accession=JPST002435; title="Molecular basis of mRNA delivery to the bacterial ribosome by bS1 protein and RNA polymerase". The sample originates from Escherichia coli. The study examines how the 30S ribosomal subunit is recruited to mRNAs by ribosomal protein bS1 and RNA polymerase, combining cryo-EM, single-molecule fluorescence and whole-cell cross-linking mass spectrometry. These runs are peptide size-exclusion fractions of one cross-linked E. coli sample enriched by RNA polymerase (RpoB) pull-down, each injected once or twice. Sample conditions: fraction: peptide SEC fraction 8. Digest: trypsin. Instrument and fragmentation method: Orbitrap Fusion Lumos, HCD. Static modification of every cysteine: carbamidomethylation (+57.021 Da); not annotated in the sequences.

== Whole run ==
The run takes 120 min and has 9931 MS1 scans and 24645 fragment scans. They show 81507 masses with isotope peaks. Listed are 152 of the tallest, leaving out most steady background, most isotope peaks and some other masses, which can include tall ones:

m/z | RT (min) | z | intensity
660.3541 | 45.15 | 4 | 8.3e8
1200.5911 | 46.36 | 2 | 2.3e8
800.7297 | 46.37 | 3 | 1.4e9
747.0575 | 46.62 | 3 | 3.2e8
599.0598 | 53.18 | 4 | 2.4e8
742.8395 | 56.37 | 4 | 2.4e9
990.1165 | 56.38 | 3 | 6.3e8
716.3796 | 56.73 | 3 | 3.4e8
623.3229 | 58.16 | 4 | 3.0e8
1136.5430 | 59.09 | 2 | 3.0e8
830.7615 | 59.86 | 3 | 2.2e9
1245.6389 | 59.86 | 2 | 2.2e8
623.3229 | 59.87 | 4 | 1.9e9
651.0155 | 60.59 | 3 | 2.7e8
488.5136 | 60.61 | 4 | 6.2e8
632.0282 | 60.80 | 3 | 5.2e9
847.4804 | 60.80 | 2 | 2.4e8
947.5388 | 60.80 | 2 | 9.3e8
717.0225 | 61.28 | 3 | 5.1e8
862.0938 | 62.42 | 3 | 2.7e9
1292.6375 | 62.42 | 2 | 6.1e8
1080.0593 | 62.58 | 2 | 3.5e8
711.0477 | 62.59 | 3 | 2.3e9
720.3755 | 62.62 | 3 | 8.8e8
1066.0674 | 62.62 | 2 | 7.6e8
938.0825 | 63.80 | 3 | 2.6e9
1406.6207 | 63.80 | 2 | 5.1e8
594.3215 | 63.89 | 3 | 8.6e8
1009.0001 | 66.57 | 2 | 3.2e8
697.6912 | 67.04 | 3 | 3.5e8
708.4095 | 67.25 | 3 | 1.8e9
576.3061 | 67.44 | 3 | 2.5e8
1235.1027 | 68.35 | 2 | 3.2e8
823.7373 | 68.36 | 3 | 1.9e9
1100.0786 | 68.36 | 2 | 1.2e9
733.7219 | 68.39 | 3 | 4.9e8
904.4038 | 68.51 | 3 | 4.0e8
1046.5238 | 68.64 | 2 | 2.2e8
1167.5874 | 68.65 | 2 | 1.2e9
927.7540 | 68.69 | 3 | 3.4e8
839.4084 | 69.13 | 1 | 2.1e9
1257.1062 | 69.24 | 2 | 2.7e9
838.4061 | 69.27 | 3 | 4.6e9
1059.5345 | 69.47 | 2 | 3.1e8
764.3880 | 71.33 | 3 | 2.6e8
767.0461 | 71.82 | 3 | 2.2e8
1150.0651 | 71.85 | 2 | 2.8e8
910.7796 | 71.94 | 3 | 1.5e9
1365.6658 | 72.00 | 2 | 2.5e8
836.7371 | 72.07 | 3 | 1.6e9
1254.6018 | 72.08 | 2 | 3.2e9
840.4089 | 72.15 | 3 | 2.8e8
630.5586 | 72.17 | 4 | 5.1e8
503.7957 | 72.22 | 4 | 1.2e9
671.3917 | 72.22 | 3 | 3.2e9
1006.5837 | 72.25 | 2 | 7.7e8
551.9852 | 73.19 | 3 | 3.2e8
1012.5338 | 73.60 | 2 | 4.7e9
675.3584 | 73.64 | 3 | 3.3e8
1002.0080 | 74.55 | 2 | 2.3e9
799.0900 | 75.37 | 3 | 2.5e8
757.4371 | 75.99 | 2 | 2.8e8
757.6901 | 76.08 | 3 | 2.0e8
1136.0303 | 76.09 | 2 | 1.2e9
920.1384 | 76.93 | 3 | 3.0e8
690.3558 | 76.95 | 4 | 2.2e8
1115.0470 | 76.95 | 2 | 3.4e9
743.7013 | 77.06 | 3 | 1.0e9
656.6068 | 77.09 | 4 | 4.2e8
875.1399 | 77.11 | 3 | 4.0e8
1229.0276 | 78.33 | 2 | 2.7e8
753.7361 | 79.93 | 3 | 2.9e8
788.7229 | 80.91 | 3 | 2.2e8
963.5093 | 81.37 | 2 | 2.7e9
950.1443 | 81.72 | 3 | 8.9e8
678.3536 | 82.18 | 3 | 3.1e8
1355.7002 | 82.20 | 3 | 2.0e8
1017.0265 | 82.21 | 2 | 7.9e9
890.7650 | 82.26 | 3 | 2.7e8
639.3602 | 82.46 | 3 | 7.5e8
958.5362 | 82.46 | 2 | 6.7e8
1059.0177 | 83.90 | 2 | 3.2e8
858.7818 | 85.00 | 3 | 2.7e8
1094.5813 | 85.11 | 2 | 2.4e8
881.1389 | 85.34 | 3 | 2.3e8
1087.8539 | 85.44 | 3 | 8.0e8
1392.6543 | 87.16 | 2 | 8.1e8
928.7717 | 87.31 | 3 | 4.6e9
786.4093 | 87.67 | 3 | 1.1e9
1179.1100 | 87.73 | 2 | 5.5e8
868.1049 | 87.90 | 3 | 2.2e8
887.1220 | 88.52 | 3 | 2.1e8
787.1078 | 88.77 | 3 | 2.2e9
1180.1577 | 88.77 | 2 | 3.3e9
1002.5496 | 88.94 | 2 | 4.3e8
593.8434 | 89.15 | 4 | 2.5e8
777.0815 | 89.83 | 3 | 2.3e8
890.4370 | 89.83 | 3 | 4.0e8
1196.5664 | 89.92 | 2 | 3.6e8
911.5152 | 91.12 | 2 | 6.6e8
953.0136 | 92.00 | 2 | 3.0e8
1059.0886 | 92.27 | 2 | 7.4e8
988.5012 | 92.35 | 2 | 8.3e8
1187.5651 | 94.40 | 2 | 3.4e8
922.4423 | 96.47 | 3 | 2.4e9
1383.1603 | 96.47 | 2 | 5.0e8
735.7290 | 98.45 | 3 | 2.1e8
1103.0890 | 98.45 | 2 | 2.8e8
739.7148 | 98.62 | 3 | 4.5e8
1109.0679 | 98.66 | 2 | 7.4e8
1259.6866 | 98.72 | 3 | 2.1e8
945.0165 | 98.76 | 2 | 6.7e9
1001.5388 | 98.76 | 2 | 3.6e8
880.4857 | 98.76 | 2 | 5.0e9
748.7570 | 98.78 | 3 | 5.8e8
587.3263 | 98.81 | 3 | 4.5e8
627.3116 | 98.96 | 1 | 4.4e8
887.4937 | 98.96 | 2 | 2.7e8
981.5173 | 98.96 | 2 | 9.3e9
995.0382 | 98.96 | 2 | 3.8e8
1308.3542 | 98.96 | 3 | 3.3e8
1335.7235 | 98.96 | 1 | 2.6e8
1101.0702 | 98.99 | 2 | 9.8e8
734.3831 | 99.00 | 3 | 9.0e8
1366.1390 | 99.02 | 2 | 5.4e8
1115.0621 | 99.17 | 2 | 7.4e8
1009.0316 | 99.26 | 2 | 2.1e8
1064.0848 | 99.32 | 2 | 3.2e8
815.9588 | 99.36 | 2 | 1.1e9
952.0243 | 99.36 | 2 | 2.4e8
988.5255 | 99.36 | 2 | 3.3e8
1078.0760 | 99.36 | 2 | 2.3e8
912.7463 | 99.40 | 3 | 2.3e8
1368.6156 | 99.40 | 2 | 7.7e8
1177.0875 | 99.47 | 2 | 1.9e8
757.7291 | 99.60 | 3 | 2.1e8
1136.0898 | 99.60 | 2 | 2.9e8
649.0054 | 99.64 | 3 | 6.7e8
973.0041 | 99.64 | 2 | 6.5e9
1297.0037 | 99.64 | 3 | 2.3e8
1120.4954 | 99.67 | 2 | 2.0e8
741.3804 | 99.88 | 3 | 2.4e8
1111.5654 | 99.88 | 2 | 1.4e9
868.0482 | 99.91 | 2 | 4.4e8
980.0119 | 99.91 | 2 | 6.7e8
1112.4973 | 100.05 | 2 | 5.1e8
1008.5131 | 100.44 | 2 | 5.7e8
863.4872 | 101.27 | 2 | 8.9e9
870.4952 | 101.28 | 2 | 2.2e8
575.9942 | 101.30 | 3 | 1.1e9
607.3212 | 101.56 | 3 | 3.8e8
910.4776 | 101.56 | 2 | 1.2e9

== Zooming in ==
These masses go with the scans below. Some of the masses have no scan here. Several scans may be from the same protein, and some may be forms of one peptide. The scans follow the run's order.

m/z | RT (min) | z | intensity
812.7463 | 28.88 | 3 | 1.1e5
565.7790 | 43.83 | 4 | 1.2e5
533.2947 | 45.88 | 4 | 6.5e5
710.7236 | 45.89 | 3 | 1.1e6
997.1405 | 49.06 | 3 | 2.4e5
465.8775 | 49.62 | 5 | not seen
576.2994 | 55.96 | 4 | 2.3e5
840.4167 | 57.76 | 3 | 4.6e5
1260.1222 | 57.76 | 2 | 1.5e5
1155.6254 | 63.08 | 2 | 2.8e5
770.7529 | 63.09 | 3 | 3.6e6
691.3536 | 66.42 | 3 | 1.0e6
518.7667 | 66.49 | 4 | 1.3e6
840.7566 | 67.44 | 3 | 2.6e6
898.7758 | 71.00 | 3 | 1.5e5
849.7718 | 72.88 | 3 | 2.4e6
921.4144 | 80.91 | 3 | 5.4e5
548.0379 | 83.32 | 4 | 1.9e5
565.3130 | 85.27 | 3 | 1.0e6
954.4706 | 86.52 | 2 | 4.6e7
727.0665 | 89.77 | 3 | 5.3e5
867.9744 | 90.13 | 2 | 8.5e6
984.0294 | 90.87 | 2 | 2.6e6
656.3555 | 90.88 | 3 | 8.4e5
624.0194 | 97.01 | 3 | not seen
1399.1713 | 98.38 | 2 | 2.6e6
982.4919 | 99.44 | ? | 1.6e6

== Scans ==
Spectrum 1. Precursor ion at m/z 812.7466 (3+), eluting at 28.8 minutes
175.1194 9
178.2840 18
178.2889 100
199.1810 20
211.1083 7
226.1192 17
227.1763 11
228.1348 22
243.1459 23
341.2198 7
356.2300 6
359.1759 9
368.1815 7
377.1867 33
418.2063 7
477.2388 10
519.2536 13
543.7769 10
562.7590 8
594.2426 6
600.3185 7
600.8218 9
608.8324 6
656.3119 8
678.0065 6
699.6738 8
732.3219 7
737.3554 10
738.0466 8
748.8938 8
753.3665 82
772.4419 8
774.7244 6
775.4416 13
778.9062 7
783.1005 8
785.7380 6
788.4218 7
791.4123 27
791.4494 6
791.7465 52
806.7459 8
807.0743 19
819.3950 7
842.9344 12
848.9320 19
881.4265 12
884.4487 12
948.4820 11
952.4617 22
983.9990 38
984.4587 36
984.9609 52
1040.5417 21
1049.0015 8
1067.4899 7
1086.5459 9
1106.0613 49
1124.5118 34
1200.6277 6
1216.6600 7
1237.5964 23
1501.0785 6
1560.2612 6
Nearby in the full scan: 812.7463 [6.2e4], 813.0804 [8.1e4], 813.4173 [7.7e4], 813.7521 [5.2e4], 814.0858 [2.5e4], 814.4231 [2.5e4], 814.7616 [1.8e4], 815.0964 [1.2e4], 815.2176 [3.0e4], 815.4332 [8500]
Call: ILNKPMNM[Oxidation]QLLGDAQPHTGGER
Assignment confidence: 0.55
Runners-up: ILNKPM[Oxidation]NMQLLGDAQPHTGGER (confidence 0.45)
Same sequence; the site is what is uncertain.
From: ATP-dependent RNA helicase DeaD (deaD, Q8XA87)
Fragment ions, assuming the first:
y1+	175.1194
a2+	199.1810
b2+	227.1763
b3+	341.2198
internal-LNK	356.2300
y7-H2O++	368.1815
y7++	377.1867
y4+	418.2063
y5+	519.2536
b9++	543.7769
y11++	562.7590
b10++	600.3185
b10++ isotope	600.8218
y6+	656.3119
y20+++	737.3554
y7+	753.3665
precursor-CH4SO+++	791.4123
precursor-CH4SO+++ isotope	791.7465
precursor-H2O+++	806.7459
precursor-NH3+++	807.0743
y8+	881.4265
y9+	952.4617
y18++	984.4587
y18++ isotope	984.9609
y10+	1067.4899
b9+	1086.5459
y11+	1124.5118
y12+	1237.5964

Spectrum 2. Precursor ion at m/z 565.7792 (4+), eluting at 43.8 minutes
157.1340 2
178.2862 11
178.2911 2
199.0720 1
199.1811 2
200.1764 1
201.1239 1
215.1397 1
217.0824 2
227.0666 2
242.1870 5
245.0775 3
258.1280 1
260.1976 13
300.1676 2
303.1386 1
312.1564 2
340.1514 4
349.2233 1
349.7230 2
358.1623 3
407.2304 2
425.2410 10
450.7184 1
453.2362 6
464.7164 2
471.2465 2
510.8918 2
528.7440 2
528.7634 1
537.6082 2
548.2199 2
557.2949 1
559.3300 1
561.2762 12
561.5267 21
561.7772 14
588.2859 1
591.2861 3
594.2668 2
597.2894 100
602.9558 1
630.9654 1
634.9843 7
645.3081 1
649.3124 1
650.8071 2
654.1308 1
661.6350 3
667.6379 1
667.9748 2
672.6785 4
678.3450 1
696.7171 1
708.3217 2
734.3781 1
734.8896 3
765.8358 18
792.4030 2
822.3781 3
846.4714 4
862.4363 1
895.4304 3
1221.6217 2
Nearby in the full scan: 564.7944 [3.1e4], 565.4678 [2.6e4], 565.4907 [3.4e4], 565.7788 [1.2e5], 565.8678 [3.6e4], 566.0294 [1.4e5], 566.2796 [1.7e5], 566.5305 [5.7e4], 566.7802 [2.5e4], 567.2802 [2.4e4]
Call: EDLIPMRPDHGHQMLDDLK
Assignment confidence: 0.90
From: Mannonate dehydratase (uxuA, P24215)
Fragment ions:
a2+	217.0824
b2-H2O+	227.0666
y2-H2O+	242.1870
b2+	245.0775
y2+	260.1976
b3-H2O+	340.1514
b3+	358.1623
b4-H2O+	453.2362
b4+	471.2465
y9++	528.7634
precursor-H2O++++	561.2762
precursor-NH3++++	561.5267
precursor-NH3++++ isotope	561.7772
y10-H2O++	588.2859
y10++	597.2894
y16+++	634.9843
b17+++	667.6379
b17+++ isotope	667.9748
y17+++	672.6785
y6+	734.3781
y7+	862.4363
y15++	895.4304

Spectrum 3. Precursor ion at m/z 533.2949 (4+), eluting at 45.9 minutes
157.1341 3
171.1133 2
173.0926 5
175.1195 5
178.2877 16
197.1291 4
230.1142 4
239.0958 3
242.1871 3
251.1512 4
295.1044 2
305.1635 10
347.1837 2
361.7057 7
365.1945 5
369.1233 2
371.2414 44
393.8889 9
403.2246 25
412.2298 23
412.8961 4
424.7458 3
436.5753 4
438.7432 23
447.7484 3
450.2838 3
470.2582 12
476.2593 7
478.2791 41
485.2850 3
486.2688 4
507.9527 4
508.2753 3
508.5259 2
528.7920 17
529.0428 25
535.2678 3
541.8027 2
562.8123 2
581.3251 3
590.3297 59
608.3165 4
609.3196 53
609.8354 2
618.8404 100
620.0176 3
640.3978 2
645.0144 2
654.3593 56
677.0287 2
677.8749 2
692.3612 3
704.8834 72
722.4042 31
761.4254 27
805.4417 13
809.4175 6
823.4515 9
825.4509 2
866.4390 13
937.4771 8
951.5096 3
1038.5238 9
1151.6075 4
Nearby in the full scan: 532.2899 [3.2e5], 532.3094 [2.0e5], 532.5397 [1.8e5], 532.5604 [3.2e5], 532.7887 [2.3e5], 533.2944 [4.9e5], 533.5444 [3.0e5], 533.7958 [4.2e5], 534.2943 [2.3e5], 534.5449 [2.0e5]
Call: HLNIMITAGPTREPLDPVR
Assignment confidence: 0.99
From: Coenzyme A biosynthesis bifunctional protein CoaBC (coaBC, P0ABQ0)
Fragment ions:
internal-TA	173.0926
y1+	175.1195
internal-PV	197.1291
internal-TAG	230.1142
b2+	251.1512
b5++	305.1635
b3-H2O+	347.1837
b6++	361.7057
b3+	365.1945
y3+	371.2414
y10+++	393.8889
b7-H2O++	403.2246
b7++	412.2298
y11+++	412.8961
y12+++	436.5753
b8-H2O++	438.7432
b8++	447.7484
a4+	450.2838
y13+++	470.2582
b9++	476.2593
b4+	478.2791
y4+	486.2688
y14+++	507.9527
precursor-H2O++++	528.7920
precursor-NH3++++	529.0428
y9++	541.8027
y10-H2O++	581.3251
y10++	590.3297
b5+	609.3196
y11-H2O++	609.8354
y11++	618.8404
y12++	654.3593
y13++	704.8834
b6+	722.4042
y14++	761.4254
b7-H2O+	805.4417
b7+	823.4515
y7+	825.4509
b9+	951.5096

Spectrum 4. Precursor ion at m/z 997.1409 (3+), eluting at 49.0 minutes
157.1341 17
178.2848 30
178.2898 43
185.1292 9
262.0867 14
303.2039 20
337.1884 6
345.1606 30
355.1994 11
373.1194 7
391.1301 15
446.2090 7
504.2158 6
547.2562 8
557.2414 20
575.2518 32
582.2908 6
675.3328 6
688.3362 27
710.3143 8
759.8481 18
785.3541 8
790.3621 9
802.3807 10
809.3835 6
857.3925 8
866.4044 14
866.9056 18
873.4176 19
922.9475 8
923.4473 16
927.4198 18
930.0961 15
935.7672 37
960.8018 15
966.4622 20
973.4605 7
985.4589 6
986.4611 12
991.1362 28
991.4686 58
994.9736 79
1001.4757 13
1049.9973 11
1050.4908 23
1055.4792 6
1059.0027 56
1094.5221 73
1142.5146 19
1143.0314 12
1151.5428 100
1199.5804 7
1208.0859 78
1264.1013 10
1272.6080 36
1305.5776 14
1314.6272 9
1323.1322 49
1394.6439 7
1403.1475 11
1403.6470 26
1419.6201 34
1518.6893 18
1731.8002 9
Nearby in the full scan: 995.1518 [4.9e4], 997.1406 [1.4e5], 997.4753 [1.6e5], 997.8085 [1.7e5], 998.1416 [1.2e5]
Call: ALCTELNAQGSINVVNYSQHDEQDGVK
Assignment confidence: 0.99
From: Glycine cleavage system transcriptional repressor (gcvR, P0A9I3)
Fragment ions:
a2+	157.1341
b2+	185.1292
internal-CT	262.0867
y3+	303.2039
b3+	345.1606
internal-CTE-H2O	373.1194
internal-CTE	391.1301
b4+	446.2090
internal-LCTE	504.2158
a5+	547.2562
b5-H2O+	557.2414
b5+	575.2518
y6+	675.3328
b6+	688.3362
y12++	710.3143
y13++	759.8481
b7-NH3+	785.3541
y7+	790.3621
b7+	802.3807
y14++	809.3835
y15-H2O++	857.3925
y15++	866.4044
y15++ isotope	866.9056
b8+	873.4176
y16++	922.9475
y16++ isotope	923.4473
y8+	927.4198
y25+++	935.7672
y17++	966.4622
y26+++	973.4605
y18-NH3++	986.4611
precursor-H2O+++	991.1362
precursor-NH3+++	991.4686
y18++	994.9736
b9+	1001.4757
y19-H2O++	1049.9973
y19-NH3++	1050.4908
y9+	1055.4792
y19++	1059.0027
y20++	1094.5221
y10+	1142.5146
y21-NH3++	1143.0314
y21++	1151.5428
y22-NH3++	1199.5804
y22++	1208.0859
y23-NH3++	1264.1013
y23++	1272.6080
y11+	1305.5776
y24-NH3++	1314.6272
y24++	1323.1322
y25-NH3++	1394.6439
y25++	1403.1475
y25++ isotope	1403.6470
y12+	1419.6201
y13+	1518.6893
y15+	1731.8002

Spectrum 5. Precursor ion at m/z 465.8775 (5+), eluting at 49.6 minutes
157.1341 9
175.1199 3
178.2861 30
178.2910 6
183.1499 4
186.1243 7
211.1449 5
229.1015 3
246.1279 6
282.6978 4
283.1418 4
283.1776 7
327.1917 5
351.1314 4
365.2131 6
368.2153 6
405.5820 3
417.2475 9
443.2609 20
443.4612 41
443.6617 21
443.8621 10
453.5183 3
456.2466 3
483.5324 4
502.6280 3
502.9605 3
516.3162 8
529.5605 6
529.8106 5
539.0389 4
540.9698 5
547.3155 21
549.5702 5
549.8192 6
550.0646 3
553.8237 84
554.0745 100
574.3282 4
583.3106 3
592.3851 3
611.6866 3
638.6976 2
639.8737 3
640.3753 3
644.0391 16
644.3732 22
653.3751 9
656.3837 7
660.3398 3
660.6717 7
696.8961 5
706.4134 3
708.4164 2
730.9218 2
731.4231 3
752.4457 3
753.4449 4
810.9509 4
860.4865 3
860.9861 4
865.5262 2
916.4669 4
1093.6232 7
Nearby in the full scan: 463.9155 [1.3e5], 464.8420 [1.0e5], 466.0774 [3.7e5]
Call: LPGKPLVDINGKPMIVHVLER
Assignment confidence: 0.99
From: 3-deoxy-manno-octulosonate cytidylyltransferase (kdsB, P04951)
Fragment ions:
y1+	175.1199
a2+	183.1499
b2+	211.1449
internal-PGK	283.1776
y5++	327.1917
y9+++	365.2131
y6-NH3++	368.2153
y3+	417.2475
y20^5	443.2609
y20^5 isotope	443.4612
y20^5 2nd isotope	443.6617
y20^5 3rd isotope	443.8621
y13+++	502.6280
y13+++ isotope	502.9605
y4+	516.3162
y14+++	540.9698
y9++	547.3155
internal-PGKPLV	592.3851
y16+++	611.6866
y11++	639.8737
y11++ isotope	640.3753
y17+++	644.0391
y17+++ isotope	644.3732
y5+	653.3751
y12++	696.8961
b14++	730.9218
b14++ isotope	731.4231
y6+	752.4457
y13++	753.4449
y14++	810.9509
y15++	860.4865
y15++ isotope	860.9861
y7+	865.5262
y9+	1093.6232

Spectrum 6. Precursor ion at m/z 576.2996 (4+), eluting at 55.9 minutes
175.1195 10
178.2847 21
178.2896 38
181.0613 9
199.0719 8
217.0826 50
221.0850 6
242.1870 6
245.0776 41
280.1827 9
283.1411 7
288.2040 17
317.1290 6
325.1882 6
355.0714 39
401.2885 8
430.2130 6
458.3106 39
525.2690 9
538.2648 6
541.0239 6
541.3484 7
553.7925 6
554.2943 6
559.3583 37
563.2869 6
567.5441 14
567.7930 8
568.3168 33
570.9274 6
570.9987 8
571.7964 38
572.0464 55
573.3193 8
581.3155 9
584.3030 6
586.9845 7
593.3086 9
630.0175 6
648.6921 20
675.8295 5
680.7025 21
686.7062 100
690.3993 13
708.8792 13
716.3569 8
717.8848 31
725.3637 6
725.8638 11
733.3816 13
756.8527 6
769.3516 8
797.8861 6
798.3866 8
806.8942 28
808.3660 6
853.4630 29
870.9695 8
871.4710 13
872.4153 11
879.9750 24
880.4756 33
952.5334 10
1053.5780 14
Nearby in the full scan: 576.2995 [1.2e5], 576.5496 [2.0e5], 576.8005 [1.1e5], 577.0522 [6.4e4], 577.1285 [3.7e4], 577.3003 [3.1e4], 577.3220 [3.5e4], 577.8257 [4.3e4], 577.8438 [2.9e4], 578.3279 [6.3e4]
Call: DENGKPQVPFHTVYMTGLIR
Assignment confidence: 0.99
From: Valine--tRNA ligase (valS, P07118)
Fragment ions:
y1+	175.1195
a2+	217.0826
b2+	245.0776
y5++	280.1827
y2+	288.2040
internal-PQV	325.1882
y3+	401.2885
y4+	458.3106
b14+++	538.2648
y5-H2O+	541.3484
y5+	559.3583
precursor-H2O++++	571.7964
precursor-NH3++++	572.0464
y15+++	586.9845
y17+++	648.6921
b12++	675.8295
y18+++	686.7062
y6+	690.3993
y12-H2O++	708.8792
b13-H2O++	716.3569
y12++	717.8848
b13++	725.3637
b7+	769.3516
b14-H2O++	797.8861
b14-NH3++	798.3866
b14++	806.8942
y7+	853.4630
y15-H2O++	870.9695
y15-H2O++ isotope	871.4710
b15++	872.4153
y15++	879.9750
y15++ isotope	880.4756
y8+	952.5334
y9+	1053.5780

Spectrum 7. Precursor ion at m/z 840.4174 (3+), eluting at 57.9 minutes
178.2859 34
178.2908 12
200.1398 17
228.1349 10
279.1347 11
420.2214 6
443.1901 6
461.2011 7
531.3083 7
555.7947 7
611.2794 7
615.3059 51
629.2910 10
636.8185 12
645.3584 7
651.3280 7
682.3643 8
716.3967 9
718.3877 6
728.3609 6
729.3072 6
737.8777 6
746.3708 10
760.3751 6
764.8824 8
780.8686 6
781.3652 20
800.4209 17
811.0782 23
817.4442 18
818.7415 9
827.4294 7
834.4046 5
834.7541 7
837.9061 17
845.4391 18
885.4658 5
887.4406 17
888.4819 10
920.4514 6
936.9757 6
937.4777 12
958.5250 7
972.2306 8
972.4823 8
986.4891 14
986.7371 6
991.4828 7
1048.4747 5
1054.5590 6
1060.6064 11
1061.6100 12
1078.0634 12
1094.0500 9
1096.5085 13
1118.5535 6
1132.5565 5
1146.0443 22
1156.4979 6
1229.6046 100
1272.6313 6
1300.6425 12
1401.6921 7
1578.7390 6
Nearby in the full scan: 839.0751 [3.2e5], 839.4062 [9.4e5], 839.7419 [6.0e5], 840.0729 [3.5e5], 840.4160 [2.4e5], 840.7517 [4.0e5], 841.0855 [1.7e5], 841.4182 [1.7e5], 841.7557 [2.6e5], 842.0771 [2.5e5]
Call: SSNTASVVVLCTAPDEATAQDLAAK
Assignment confidence: 0.99
From: Divalent-cation tolerance protein CutA (cutA, P69489)
Fragment ions:
y2-H2O+	200.1398
b5-H2O+	443.1901
b5+	461.2011
y12++	615.3059
b7-H2O+	629.2910
y6+	645.3584
y7+	716.3967
b8-H2O+	728.3609
b8+	746.3708
y15++	781.3652
y8-NH3+	800.4209
y8+	817.4442
b9-H2O+	827.4294
y16++	837.9061
b9+	845.4391
y17++	887.4406
y9+	888.4819
y18++	936.9757
y18++ isotope	937.4777
b10+	958.5250
b11+	1118.5535
y11+	1132.5565
y12+	1229.6046
b13-H2O+	1272.6313
y13+	1300.6425
y14+	1401.6921
Probably co-isolated: NGGTATTVSMGNGGVLLADSGAAVSGTR [z=3] - y4+ 420.2214, y8+ 718.3877, y10+ 920.4514, y11+ 991.4828

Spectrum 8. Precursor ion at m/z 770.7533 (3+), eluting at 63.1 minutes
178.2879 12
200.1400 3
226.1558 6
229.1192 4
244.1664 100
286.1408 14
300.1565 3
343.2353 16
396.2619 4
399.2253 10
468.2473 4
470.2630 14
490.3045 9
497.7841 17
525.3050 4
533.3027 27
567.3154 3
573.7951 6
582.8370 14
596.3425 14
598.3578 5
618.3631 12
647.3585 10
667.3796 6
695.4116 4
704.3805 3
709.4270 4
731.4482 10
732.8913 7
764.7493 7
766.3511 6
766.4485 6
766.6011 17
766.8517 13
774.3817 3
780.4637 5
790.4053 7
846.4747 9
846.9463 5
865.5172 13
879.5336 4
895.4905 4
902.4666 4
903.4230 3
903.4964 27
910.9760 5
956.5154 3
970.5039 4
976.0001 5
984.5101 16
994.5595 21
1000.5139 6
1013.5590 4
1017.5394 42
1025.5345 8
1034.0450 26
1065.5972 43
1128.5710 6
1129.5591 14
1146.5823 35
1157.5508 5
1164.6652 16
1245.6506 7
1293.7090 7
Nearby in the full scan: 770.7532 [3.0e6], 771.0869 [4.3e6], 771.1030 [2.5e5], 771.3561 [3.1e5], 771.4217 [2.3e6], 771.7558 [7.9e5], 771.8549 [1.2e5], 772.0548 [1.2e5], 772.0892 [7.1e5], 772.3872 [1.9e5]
Call: ADVLAKPAVEAVENGDIQFVPK
Assignment confidence: 0.99
From: Valine--tRNA ligase (valS, P07118)
Fragment ions:
internal-AK	200.1400
y2-H2O+	226.1558
internal-VE	229.1192
y2+	244.1664
b3+	286.1408
internal-AVE	300.1565
y3+	343.2353
internal-KPAV	396.2619
b4+	399.2253
internal-PAVEA	468.2473
b5+	470.2630
y4+	490.3045
b10++	497.7841
b11++	533.3027
internal-PAVEAV	567.3154
y10++	573.7951
b12++	582.8370
b6+	598.3578
y5+	618.3631
b13++	647.3585
b7+	695.4116
b14++	704.3805
y6+	731.4482
b15++	732.8913
precursor-H2O+++	764.7493
b8+	766.4485
b16++	790.4053
y7+	846.4747
b17++	846.9463
b9+	865.5172
b18-NH3++	902.4666
y8+	903.4964
b18++	910.9760
y18++	956.5154
b19-NH3++	976.0001
b19++	984.5101
b10+	994.5595
y9-NH3+	1000.5139
y9+	1017.5394
b20-NH3++	1025.5345
b20++	1034.0450
b11+	1065.5972
y10-H2O+	1128.5710
y10-NH3+	1129.5591
y10+	1146.5823
b12+	1164.6652
y11+	1245.6506
b13+	1293.7090

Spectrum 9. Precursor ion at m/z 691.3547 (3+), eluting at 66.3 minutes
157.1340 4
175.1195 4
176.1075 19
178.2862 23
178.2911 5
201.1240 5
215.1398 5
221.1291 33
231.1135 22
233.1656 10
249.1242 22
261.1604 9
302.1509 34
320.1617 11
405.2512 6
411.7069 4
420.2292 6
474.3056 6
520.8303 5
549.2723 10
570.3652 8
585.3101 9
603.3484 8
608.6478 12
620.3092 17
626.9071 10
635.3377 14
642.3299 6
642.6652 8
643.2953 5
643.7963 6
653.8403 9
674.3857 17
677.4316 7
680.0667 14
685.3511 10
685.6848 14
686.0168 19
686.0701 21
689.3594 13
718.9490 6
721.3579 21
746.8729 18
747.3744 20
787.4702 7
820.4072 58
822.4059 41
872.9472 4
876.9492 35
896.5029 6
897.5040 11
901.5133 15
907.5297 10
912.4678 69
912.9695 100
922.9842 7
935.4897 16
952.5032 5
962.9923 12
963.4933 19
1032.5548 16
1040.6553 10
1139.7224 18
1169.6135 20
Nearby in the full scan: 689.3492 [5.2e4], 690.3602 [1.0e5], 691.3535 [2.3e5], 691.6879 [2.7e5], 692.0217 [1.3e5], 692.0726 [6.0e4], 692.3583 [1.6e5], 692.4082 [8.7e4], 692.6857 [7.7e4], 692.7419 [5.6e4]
Call: FTALFDAHHMNIAELVSR
Assignment confidence: 0.99
From: Glycine cleavage system transcriptional repressor (gcvR, P0A9I3)
Fragment ions:
y1+	175.1195
a2+	221.1291
b2-H2O+	231.1135
internal-LF-CO	233.1656
b2+	249.1242
internal-LF	261.1604
b3-H2O+	302.1509
b3+	320.1617
y4+	474.3056
y10++	585.3101
y5+	603.3484
y16+++	608.6478
y17+++	642.3299
y17+++ isotope	642.6652
b11++	643.2953
b11++ isotope	643.7963
y11++	653.8403
y6+	674.3857
precursor-H2O+++	685.3511
precursor-NH3+++	685.6848
precursor-NH3+++ isotope	686.0168
y12++	689.3594
y13++	746.8729
y13++ isotope	747.3744
y7+	787.4702
y14++	820.4072
y15++	876.9492
y8+	901.5133
y16++	912.4678
y16++ isotope	912.9695
y17++	962.9923
y17++ isotope	963.4933
y9+	1032.5548
y10+	1169.6135

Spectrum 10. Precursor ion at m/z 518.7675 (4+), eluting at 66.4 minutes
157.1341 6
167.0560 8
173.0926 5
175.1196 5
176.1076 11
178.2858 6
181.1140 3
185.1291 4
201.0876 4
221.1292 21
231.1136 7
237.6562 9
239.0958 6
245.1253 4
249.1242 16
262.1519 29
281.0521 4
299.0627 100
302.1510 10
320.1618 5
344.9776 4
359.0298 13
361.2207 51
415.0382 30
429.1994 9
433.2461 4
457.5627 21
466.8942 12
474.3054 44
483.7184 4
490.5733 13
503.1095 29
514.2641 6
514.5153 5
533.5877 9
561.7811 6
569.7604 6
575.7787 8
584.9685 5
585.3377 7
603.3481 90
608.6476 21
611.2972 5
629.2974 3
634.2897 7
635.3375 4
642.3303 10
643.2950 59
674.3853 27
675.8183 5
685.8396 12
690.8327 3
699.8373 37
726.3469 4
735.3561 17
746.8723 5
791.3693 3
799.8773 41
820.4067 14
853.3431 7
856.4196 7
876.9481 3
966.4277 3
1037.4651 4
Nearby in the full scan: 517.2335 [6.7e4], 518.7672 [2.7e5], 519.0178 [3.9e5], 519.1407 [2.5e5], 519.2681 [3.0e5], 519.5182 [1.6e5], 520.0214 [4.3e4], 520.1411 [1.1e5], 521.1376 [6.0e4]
Same neutral mass as scan 9, in a different charge state and at about the same time. Recurring here: that scan's y4+, y5+, y6+, y13++, y14++, y15++, y16+++ and y17+++.
Call: FTALFDAHHMNIAELVSR
Assignment confidence: 0.99
From: Glycine cleavage system transcriptional repressor (gcvR, P0A9I3)
Fragment ions:
internal-AL-CO	157.1341
internal-TA	173.0926
y1+	175.1196
y3++	181.1140
internal-AL	185.1291
internal-AE	201.0876
a2+	221.1292
b2-H2O+	231.1136
y4++	237.6562
y2-NH3+	245.1253
b2+	249.1242
y2+	262.1519
b3-H2O+	302.1510
b3+	320.1618
y3+	361.2207
b11+++	429.1994
b4+	433.2461
b12+++	466.8942
y4+	474.3054
b13+++	490.5733
precursor-H2O++++	514.2641
precursor-NH3++++	514.5153
b14+++	533.5877
y15+++	584.9685
y5-H2O+	585.3377
y5+	603.3481
y16+++	608.6476
b11-H2O++	634.2897
y17+++	642.3303
b11++	643.2950
y6+	674.3853
b12-H2O++	690.8327
b12++	699.8373
b13-H2O++	726.3469
b13++	735.3561
y13++	746.8723
b14-NH3++	791.3693
b14++	799.8773
y14++	820.4067
b15++	856.4196
y15++	876.9481

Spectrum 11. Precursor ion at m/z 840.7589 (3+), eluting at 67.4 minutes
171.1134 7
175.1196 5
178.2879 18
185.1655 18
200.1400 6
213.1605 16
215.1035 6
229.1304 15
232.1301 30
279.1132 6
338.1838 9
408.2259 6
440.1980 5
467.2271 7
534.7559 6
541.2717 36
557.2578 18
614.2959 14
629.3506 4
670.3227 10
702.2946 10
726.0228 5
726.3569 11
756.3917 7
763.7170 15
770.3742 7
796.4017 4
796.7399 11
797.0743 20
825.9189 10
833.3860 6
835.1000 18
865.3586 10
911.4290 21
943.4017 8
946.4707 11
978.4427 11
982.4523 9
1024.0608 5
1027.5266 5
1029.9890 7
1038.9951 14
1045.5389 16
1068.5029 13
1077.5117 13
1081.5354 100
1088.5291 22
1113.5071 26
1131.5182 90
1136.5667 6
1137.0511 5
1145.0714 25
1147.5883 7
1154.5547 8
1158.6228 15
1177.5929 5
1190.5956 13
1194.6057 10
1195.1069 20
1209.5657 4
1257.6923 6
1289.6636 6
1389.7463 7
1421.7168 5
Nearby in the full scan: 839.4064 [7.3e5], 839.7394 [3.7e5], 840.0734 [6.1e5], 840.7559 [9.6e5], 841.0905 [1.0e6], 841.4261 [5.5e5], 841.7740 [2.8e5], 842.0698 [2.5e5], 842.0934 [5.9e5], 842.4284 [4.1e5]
Call: [Gln->pyro-Glu]-QVGM[Oxidation]ATLAVPIHNAEEAFNPNAVK
Assignment confidence: 0.60
Runners-up: another sequence or form (confidence 0.40)
From: 3-deoxy-manno-octulosonate cytidylyltransferase (kdsB, P04951), if the peptide is right
Fragment ions:
y15++	825.9189

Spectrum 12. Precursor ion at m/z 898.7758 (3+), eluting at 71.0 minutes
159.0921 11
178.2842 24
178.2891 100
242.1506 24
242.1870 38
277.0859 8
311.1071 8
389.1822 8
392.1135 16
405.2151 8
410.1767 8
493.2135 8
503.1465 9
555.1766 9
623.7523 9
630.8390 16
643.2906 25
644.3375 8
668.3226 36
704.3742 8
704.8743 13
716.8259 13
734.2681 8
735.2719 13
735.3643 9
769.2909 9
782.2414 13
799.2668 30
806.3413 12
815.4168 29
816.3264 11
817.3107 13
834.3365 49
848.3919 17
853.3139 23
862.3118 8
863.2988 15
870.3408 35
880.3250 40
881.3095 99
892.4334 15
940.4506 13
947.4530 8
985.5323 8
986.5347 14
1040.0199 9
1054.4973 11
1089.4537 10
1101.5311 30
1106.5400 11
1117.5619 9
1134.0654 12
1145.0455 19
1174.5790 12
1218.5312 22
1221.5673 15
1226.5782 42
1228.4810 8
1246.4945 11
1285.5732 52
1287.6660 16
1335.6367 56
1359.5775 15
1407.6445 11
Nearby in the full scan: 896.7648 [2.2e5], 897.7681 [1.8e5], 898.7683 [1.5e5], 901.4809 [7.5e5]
Call: DKLITCASEVGIWDYQPDEVVEK
Assignment confidence: 0.90
From: Glutamate synthase [NADPH] large chain (gltB, P09831)
Fragment ions:
immonium W	159.0921
b12++	644.3375
y7+	815.4168
b16++	940.4506
y9+	1106.5400
b10+	1117.5619
b11+	1174.5790
y10+	1221.5673
b12+	1287.6660
y11+	1407.6445

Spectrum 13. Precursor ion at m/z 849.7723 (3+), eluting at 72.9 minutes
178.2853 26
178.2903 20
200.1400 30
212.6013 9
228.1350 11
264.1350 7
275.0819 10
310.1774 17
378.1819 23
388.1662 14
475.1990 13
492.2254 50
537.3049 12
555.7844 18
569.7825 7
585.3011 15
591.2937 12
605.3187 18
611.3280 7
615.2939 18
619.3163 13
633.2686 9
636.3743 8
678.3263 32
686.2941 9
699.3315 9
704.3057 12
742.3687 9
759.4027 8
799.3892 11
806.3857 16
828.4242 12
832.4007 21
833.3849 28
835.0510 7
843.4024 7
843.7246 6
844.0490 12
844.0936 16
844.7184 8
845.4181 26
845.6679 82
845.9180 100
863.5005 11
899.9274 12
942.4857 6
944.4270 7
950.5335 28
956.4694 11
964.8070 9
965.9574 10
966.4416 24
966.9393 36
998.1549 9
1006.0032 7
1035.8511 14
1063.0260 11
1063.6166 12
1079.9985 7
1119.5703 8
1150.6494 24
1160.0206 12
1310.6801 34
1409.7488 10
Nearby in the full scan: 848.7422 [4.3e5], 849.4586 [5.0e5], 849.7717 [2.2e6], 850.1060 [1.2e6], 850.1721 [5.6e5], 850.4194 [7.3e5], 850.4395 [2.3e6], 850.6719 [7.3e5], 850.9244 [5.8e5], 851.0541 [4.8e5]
Call: RLEADKDFYVCSLSNLVNIYK
Assignment confidence: 0.99
From: Glutamate synthase [NADPH] large chain (gltB, P09831)
Fragment ions:
y2+	310.1774
y4+	537.3049
b9++	569.7825
b5+	585.3011
b10++	619.3163
y5+	636.3743
b11++	699.3315
b13++	799.3892
b7+	828.4242
precursor-NH3+++	844.0936
y7+	863.5005
b15++	899.9274
y8+	950.5335
b16++	956.4694
b17++	1006.0032
b18++	1063.0260
y9+	1063.6166
b19++	1119.5703
y10+	1150.6494
y11+	1310.6801
y12+	1409.7488

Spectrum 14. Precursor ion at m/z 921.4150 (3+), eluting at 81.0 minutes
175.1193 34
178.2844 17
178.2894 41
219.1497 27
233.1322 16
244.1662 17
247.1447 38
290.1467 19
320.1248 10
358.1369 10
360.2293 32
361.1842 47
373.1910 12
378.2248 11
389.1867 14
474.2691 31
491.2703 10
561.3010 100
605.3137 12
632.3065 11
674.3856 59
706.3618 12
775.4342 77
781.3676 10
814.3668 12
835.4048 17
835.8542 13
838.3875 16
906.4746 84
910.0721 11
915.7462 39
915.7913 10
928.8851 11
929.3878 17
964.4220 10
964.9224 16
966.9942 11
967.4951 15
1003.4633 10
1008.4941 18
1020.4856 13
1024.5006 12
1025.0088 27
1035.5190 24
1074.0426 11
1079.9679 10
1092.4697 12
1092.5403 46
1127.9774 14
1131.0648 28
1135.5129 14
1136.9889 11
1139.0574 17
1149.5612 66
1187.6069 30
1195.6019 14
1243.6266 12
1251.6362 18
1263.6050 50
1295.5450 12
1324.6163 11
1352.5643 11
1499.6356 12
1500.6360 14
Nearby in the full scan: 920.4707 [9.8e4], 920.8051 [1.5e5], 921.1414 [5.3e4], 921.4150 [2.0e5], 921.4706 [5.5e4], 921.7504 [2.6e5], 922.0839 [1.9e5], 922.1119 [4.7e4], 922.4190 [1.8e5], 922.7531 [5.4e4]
Call: FVLMNTEGQDCGFNGGEMTLSLADR
Assignment confidence: 0.99
From: Valine--tRNA ligase (valS, P07118)
Fragment ions:
y1+	175.1193
a2+	219.1497
b2+	247.1447
y2+	290.1467
internal-NGGE	358.1369
b3+	360.2293
y3+	361.1842
y4+	474.2691
b4+	491.2703
y5+	561.3010
b5+	605.3137
y12++	632.3065
y6+	674.3856
b6+	706.3618
y7+	775.4342
y15++	814.3668
b7+	835.4048
y8+	906.4746
precursor-NH3+++	915.7462
y18++	964.4220
y18++ isotope	964.9224
b9-NH3+	1003.4633
b9+	1020.4856
y9+	1035.5190
y10+	1092.5403
y21-NH3++	1127.9774
b10+	1135.5129
y11+	1149.5612
y12+	1263.6050
b11+	1295.5450
b12+	1352.5643
b13+	1499.6356
b13+ isotope	1500.6360

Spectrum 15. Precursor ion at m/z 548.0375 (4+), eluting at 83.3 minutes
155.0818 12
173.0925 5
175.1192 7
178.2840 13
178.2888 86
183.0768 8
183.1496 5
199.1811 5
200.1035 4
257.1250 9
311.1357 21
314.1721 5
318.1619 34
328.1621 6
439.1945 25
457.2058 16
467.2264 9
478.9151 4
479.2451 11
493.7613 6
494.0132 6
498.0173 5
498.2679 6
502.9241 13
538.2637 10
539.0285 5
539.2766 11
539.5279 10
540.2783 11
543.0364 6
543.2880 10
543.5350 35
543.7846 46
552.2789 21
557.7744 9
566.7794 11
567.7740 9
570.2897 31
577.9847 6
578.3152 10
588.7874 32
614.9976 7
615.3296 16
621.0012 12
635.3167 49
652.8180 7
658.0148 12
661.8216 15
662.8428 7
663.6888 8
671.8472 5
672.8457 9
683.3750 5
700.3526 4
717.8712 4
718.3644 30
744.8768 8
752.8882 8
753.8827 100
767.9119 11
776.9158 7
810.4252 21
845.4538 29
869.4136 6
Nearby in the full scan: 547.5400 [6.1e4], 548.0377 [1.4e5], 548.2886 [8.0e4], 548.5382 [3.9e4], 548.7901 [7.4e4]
Call: EAQQLLALENPLPLPAYER, carrying an aluminium ion in place of three protons (+23.958 Da) at an undetermined site
Assignment confidence: 0.90
From: Glycine--tRNA ligase alpha subunit (glyQ, P00960)
Fragment ions:
a2+	173.0925
y1+	175.1192
b2-H2O+	183.0768
internal-AQ	200.1035
internal-QQ	257.1250
b3-H2O+	311.1357
y5++	318.1619
internal-AQQ	328.1621
b4-H2O+	439.1945
b4+	457.2058
y3+	467.2264
y17++++	498.0173
y17++++ isotope	498.2679
y4+	538.2637
precursor-H2O++++	543.5350
precursor-NH3++++	543.7846
b5-H2O+	552.2789
b5+	570.2897
y5+	635.3167
y11-H2O++	652.8180
y11++	661.8216
b6+	683.3750
y12++	718.3644
y13-H2O++	744.8768
y13++	753.8827
y14++	810.4252
y7+	845.4538

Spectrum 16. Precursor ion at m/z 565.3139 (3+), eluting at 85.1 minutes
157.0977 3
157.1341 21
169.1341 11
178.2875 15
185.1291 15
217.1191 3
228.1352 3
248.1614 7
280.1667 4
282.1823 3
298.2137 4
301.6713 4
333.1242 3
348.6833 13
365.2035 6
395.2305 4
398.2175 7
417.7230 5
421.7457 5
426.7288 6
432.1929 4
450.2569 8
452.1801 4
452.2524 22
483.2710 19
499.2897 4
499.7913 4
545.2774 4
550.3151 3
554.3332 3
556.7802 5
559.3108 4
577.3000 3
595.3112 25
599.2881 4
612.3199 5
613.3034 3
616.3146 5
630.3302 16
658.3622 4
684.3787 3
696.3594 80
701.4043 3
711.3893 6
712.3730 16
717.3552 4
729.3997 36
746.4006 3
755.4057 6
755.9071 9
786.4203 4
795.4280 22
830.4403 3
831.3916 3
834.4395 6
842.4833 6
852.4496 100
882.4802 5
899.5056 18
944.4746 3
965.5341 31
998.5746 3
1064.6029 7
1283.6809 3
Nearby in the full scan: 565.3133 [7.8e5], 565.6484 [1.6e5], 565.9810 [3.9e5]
Call: ALLNSMVIGVTE[Methyl]GFTK
Assignment confidence: 0.90
From: Large ribosomal subunit protein uL6 (rplF, P0AG57)
Fragment ions:
internal-GV	157.0977
a2+	157.1341
b2+	185.1291
internal-LN	228.1352
y2+	248.1614
b3+	298.2137
internal-NSM	333.1242
y6++	348.6833
y3+	395.2305
y7++	398.2175
y8-H2O++	417.7230
y8++	426.7288
internal-NSMV	432.1929
y4+	452.2524
y9++	483.2710
b5+	499.2897
precursor-H2O+++	559.3108
y5-H2O+	577.3000
y5+	595.3112
b6-H2O+	612.3199
b6-NH3+	613.3034
b6+	630.3302
y6+	696.3594
a7+	701.4043
b7-H2O+	711.3893
b7-NH3+	712.3730
b7+	729.3997
y14-H2O++	746.4006
y14++	755.4057
y14++ isotope	755.9071
y7+	795.4280
y8-H2O+	834.4395
b8+	842.4833
y8+	852.4496
b9-NH3+	882.4802
b9+	899.5056
y9+	965.5341
b10+	998.5746
y10+	1064.6029

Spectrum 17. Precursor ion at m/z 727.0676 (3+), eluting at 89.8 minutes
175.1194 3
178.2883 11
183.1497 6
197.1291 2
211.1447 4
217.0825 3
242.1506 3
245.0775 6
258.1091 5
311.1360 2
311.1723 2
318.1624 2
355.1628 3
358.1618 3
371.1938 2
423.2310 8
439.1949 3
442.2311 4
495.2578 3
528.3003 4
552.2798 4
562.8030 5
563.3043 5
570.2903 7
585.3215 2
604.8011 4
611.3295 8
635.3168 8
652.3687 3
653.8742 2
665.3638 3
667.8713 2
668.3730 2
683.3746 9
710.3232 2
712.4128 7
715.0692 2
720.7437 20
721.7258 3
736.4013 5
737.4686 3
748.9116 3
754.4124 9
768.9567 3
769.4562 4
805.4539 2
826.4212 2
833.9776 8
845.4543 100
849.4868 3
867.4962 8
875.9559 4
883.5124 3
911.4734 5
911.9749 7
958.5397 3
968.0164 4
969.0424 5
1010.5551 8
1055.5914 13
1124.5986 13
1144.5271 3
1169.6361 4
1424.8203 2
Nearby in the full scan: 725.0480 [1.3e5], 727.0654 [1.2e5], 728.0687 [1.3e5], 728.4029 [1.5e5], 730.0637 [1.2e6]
Relative to scan 15, this peptide measures about 9.94 Da lighter. Recurring here: scan 15's b5+, b6+, y1+, y5+, y5++ and y7+. Moved by the same mass, divided by the ion's charge: scan 15's y13++ to 748.9116, y14++ to 805.4539.
Call: EAQQLLALE[Methyl]NPLPLPAYER
Assignment confidence: 0.90
From: Glycine--tRNA ligase alpha subunit (glyQ, P00960)
Fragment ions:
y1+	175.1194
internal-PL-CO	183.1497
internal-PL	211.1447
internal-QL	242.1506
internal-E[Methyl]N	258.1091
b3-H2O+	311.1360
y5++	318.1624
internal-E[Methyl]NP	355.1628
internal-LE[Methyl]N	371.1938
y7++	423.2310
b4-H2O+	439.1949
internal-ALE[Methyl]N	442.2311
y9++	528.3003
b5-H2O+	552.2798
b5+	570.2903
y10++	585.3215
y5+	635.3168
b6-H2O+	665.3638
b6+	683.3746
b7-H2O+	736.4013
y13++	748.9116
b7+	754.4124
y14++	805.4539
y7+	845.4543
b8-H2O+	849.4868
b8+	867.4962
y8+	958.5397
b9+	1010.5551
y9+	1055.5914
b10+	1124.5986
y10+	1169.6361

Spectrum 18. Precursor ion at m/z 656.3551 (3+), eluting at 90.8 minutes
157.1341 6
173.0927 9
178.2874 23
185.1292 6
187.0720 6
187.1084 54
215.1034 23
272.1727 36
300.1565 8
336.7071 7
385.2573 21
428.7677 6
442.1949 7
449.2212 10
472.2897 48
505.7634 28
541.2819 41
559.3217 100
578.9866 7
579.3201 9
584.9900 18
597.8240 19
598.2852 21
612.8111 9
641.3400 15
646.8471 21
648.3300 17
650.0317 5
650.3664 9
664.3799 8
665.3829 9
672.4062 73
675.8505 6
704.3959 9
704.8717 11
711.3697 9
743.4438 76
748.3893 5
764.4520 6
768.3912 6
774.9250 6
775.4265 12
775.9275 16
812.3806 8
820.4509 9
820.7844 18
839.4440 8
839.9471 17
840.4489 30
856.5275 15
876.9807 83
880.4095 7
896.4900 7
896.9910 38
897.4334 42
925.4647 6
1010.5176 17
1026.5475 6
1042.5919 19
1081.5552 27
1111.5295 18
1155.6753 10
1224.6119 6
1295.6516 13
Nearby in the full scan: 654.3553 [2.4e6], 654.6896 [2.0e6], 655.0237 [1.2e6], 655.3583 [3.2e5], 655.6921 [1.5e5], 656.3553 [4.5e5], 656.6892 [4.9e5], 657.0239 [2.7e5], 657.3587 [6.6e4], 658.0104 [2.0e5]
Call: DVPTNEGVLGEIALSSLPR
Assignment confidence: 0.99
From: Glutamate synthase [NADPH] large chain (gltB, P09831)
Fragment ions:
internal-IA-CO	157.1341
internal-IA	185.1292
internal-EG	187.0720
a2+	187.1084
b2+	215.1034
y2+	272.1727
internal-LGE	300.1565
y6++	336.7071
y3+	385.2573
y8++	428.7677
internal-PTNE	442.1949
y4+	472.2897
y5+	559.3217
y17+++	584.9900
internal-PTNEGV	598.2852
y6+	672.4062
y7+	743.4438
b8+	812.3806
y8+	856.5275
y17++	876.9807
b9+	925.4647
y10+	1042.5919
b11+	1111.5295
y11+	1155.6753
b12+	1224.6119
b13+	1295.6516

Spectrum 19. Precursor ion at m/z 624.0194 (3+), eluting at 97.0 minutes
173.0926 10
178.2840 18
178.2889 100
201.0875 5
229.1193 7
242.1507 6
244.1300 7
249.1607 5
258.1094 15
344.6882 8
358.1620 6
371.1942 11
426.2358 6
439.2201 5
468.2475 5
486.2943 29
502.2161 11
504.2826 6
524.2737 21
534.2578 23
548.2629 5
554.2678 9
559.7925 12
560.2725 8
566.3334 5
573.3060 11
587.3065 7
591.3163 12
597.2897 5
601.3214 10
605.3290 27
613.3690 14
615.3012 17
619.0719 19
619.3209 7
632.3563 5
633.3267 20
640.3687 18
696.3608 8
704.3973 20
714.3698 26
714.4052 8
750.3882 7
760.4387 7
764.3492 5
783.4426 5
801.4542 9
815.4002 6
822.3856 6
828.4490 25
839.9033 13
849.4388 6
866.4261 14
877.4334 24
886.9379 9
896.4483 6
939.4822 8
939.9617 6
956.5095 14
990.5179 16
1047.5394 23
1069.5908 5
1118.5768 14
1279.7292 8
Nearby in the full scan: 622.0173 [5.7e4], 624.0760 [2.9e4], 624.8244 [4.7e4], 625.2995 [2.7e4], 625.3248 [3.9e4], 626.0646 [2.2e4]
Call: TAAFSLPLLQNLDPELK
Assignment confidence: 0.99
From: ATP-dependent RNA helicase DeaD (deaD, Q8XA87)
Fragment ions:
b2+	173.0926
b3+	244.1300
y4+	486.2943
internal-PLLQN	566.3334
b6-H2O+	573.3060
b6+	591.3163
y5+	601.3214
y11++	640.3687
y6+	714.4052
b8-H2O+	783.4426
b8+	801.4542
y7+	828.4490
y8-NH3+	939.4822
y8+	956.5095
y9+	1069.5908
y11+	1279.7292

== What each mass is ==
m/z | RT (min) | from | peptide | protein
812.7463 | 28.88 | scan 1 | ILNKPMNM[Oxidation]QLLGDAQPHTGGER (site uncertain) | deaD
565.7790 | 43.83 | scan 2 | EDLIPMRPDHGHQMLDDLK | uxuA
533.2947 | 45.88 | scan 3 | HLNIMITAGPTREPLDPVR | coaBC
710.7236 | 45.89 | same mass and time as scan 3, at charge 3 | HLNIMITAGPTREPLDPVR | coaBC
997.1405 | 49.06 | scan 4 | ALCTELNAQGSINVVNYSQHDEQDGVK | gcvR
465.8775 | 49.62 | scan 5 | LPGKPLVDINGKPMIVHVLER | kdsB
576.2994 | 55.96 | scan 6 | DENGKPQVPFHTVYMTGLIR | valS
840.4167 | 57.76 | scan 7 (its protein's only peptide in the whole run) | SSNTASVVVLCTAPDEATAQDLAAK | cutA (rests on one peptide)
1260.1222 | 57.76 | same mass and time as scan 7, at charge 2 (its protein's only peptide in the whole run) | SSNTASVVVLCTAPDEATAQDLAAK | cutA (rests on one peptide)
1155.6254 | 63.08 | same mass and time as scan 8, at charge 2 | ADVLAKPAVEAVENGDIQFVPK | valS
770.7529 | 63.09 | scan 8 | ADVLAKPAVEAVENGDIQFVPK | valS
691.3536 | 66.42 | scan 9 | FTALFDAHHMNIAELVSR | gcvR
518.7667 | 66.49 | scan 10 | FTALFDAHHMNIAELVSR | gcvR
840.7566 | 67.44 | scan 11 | [Gln->pyro-Glu]-QVGM[Oxidation]ATLAVPIHNAEEAFNPNAVK (uncertain) | kdsB, if the peptide is right
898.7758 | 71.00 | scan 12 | DKLITCASEVGIWDYQPDEVVEK | gltB
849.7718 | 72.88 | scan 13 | RLEADKDFYVCSLSNLVNIYK | gltB
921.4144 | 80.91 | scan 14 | FVLMNTEGQDCGFNGGEMTLSLADR | valS
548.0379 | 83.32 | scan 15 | EAQQLLALENPLPLPAYER, carrying an aluminium ion in place of three protons (+23.958 Da) at an undetermined site | glyQ
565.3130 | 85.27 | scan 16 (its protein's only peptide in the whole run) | ALLNSMVIGVTE[Methyl]GFTK | rplF (rests on one peptide)
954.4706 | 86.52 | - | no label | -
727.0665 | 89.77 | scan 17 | EAQQLLALE[Methyl]NPLPLPAYER | glyQ
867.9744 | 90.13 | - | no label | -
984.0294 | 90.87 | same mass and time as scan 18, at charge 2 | DVPTNEGVLGEIALSSLPR | gltB
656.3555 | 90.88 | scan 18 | DVPTNEGVLGEIALSSLPR | gltB
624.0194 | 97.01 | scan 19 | TAAFSLPLLQNLDPELK | deaD
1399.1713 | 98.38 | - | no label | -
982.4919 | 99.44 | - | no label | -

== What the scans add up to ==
- Scans 1 and 19: 2 peptides of ATP-dependent RNA helicase DeaD (deaD, Q8XA87). These scans cover residues 57-73 and 550-571 of its 629 residues.
- Scans 4, 9 and 10: 2 peptides of Glycine cleavage system transcriptional repressor (gcvR, P0A9I3). These scans cover residues 112-129 and 164-190 of its 190 residues.
- Scans 6, 8 and 14: 3 peptides of Valine--tRNA ligase (valS, P07118). These scans cover residues 386-407, 529-548 and 651-675 of its 951 residues.
- Scans 12, 13 and 18: 3 peptides of Glutamate synthase [NADPH] large chain (gltB, P09831). These scans cover residues 118-136, 167-187 and 366-388 of its 1486 residues.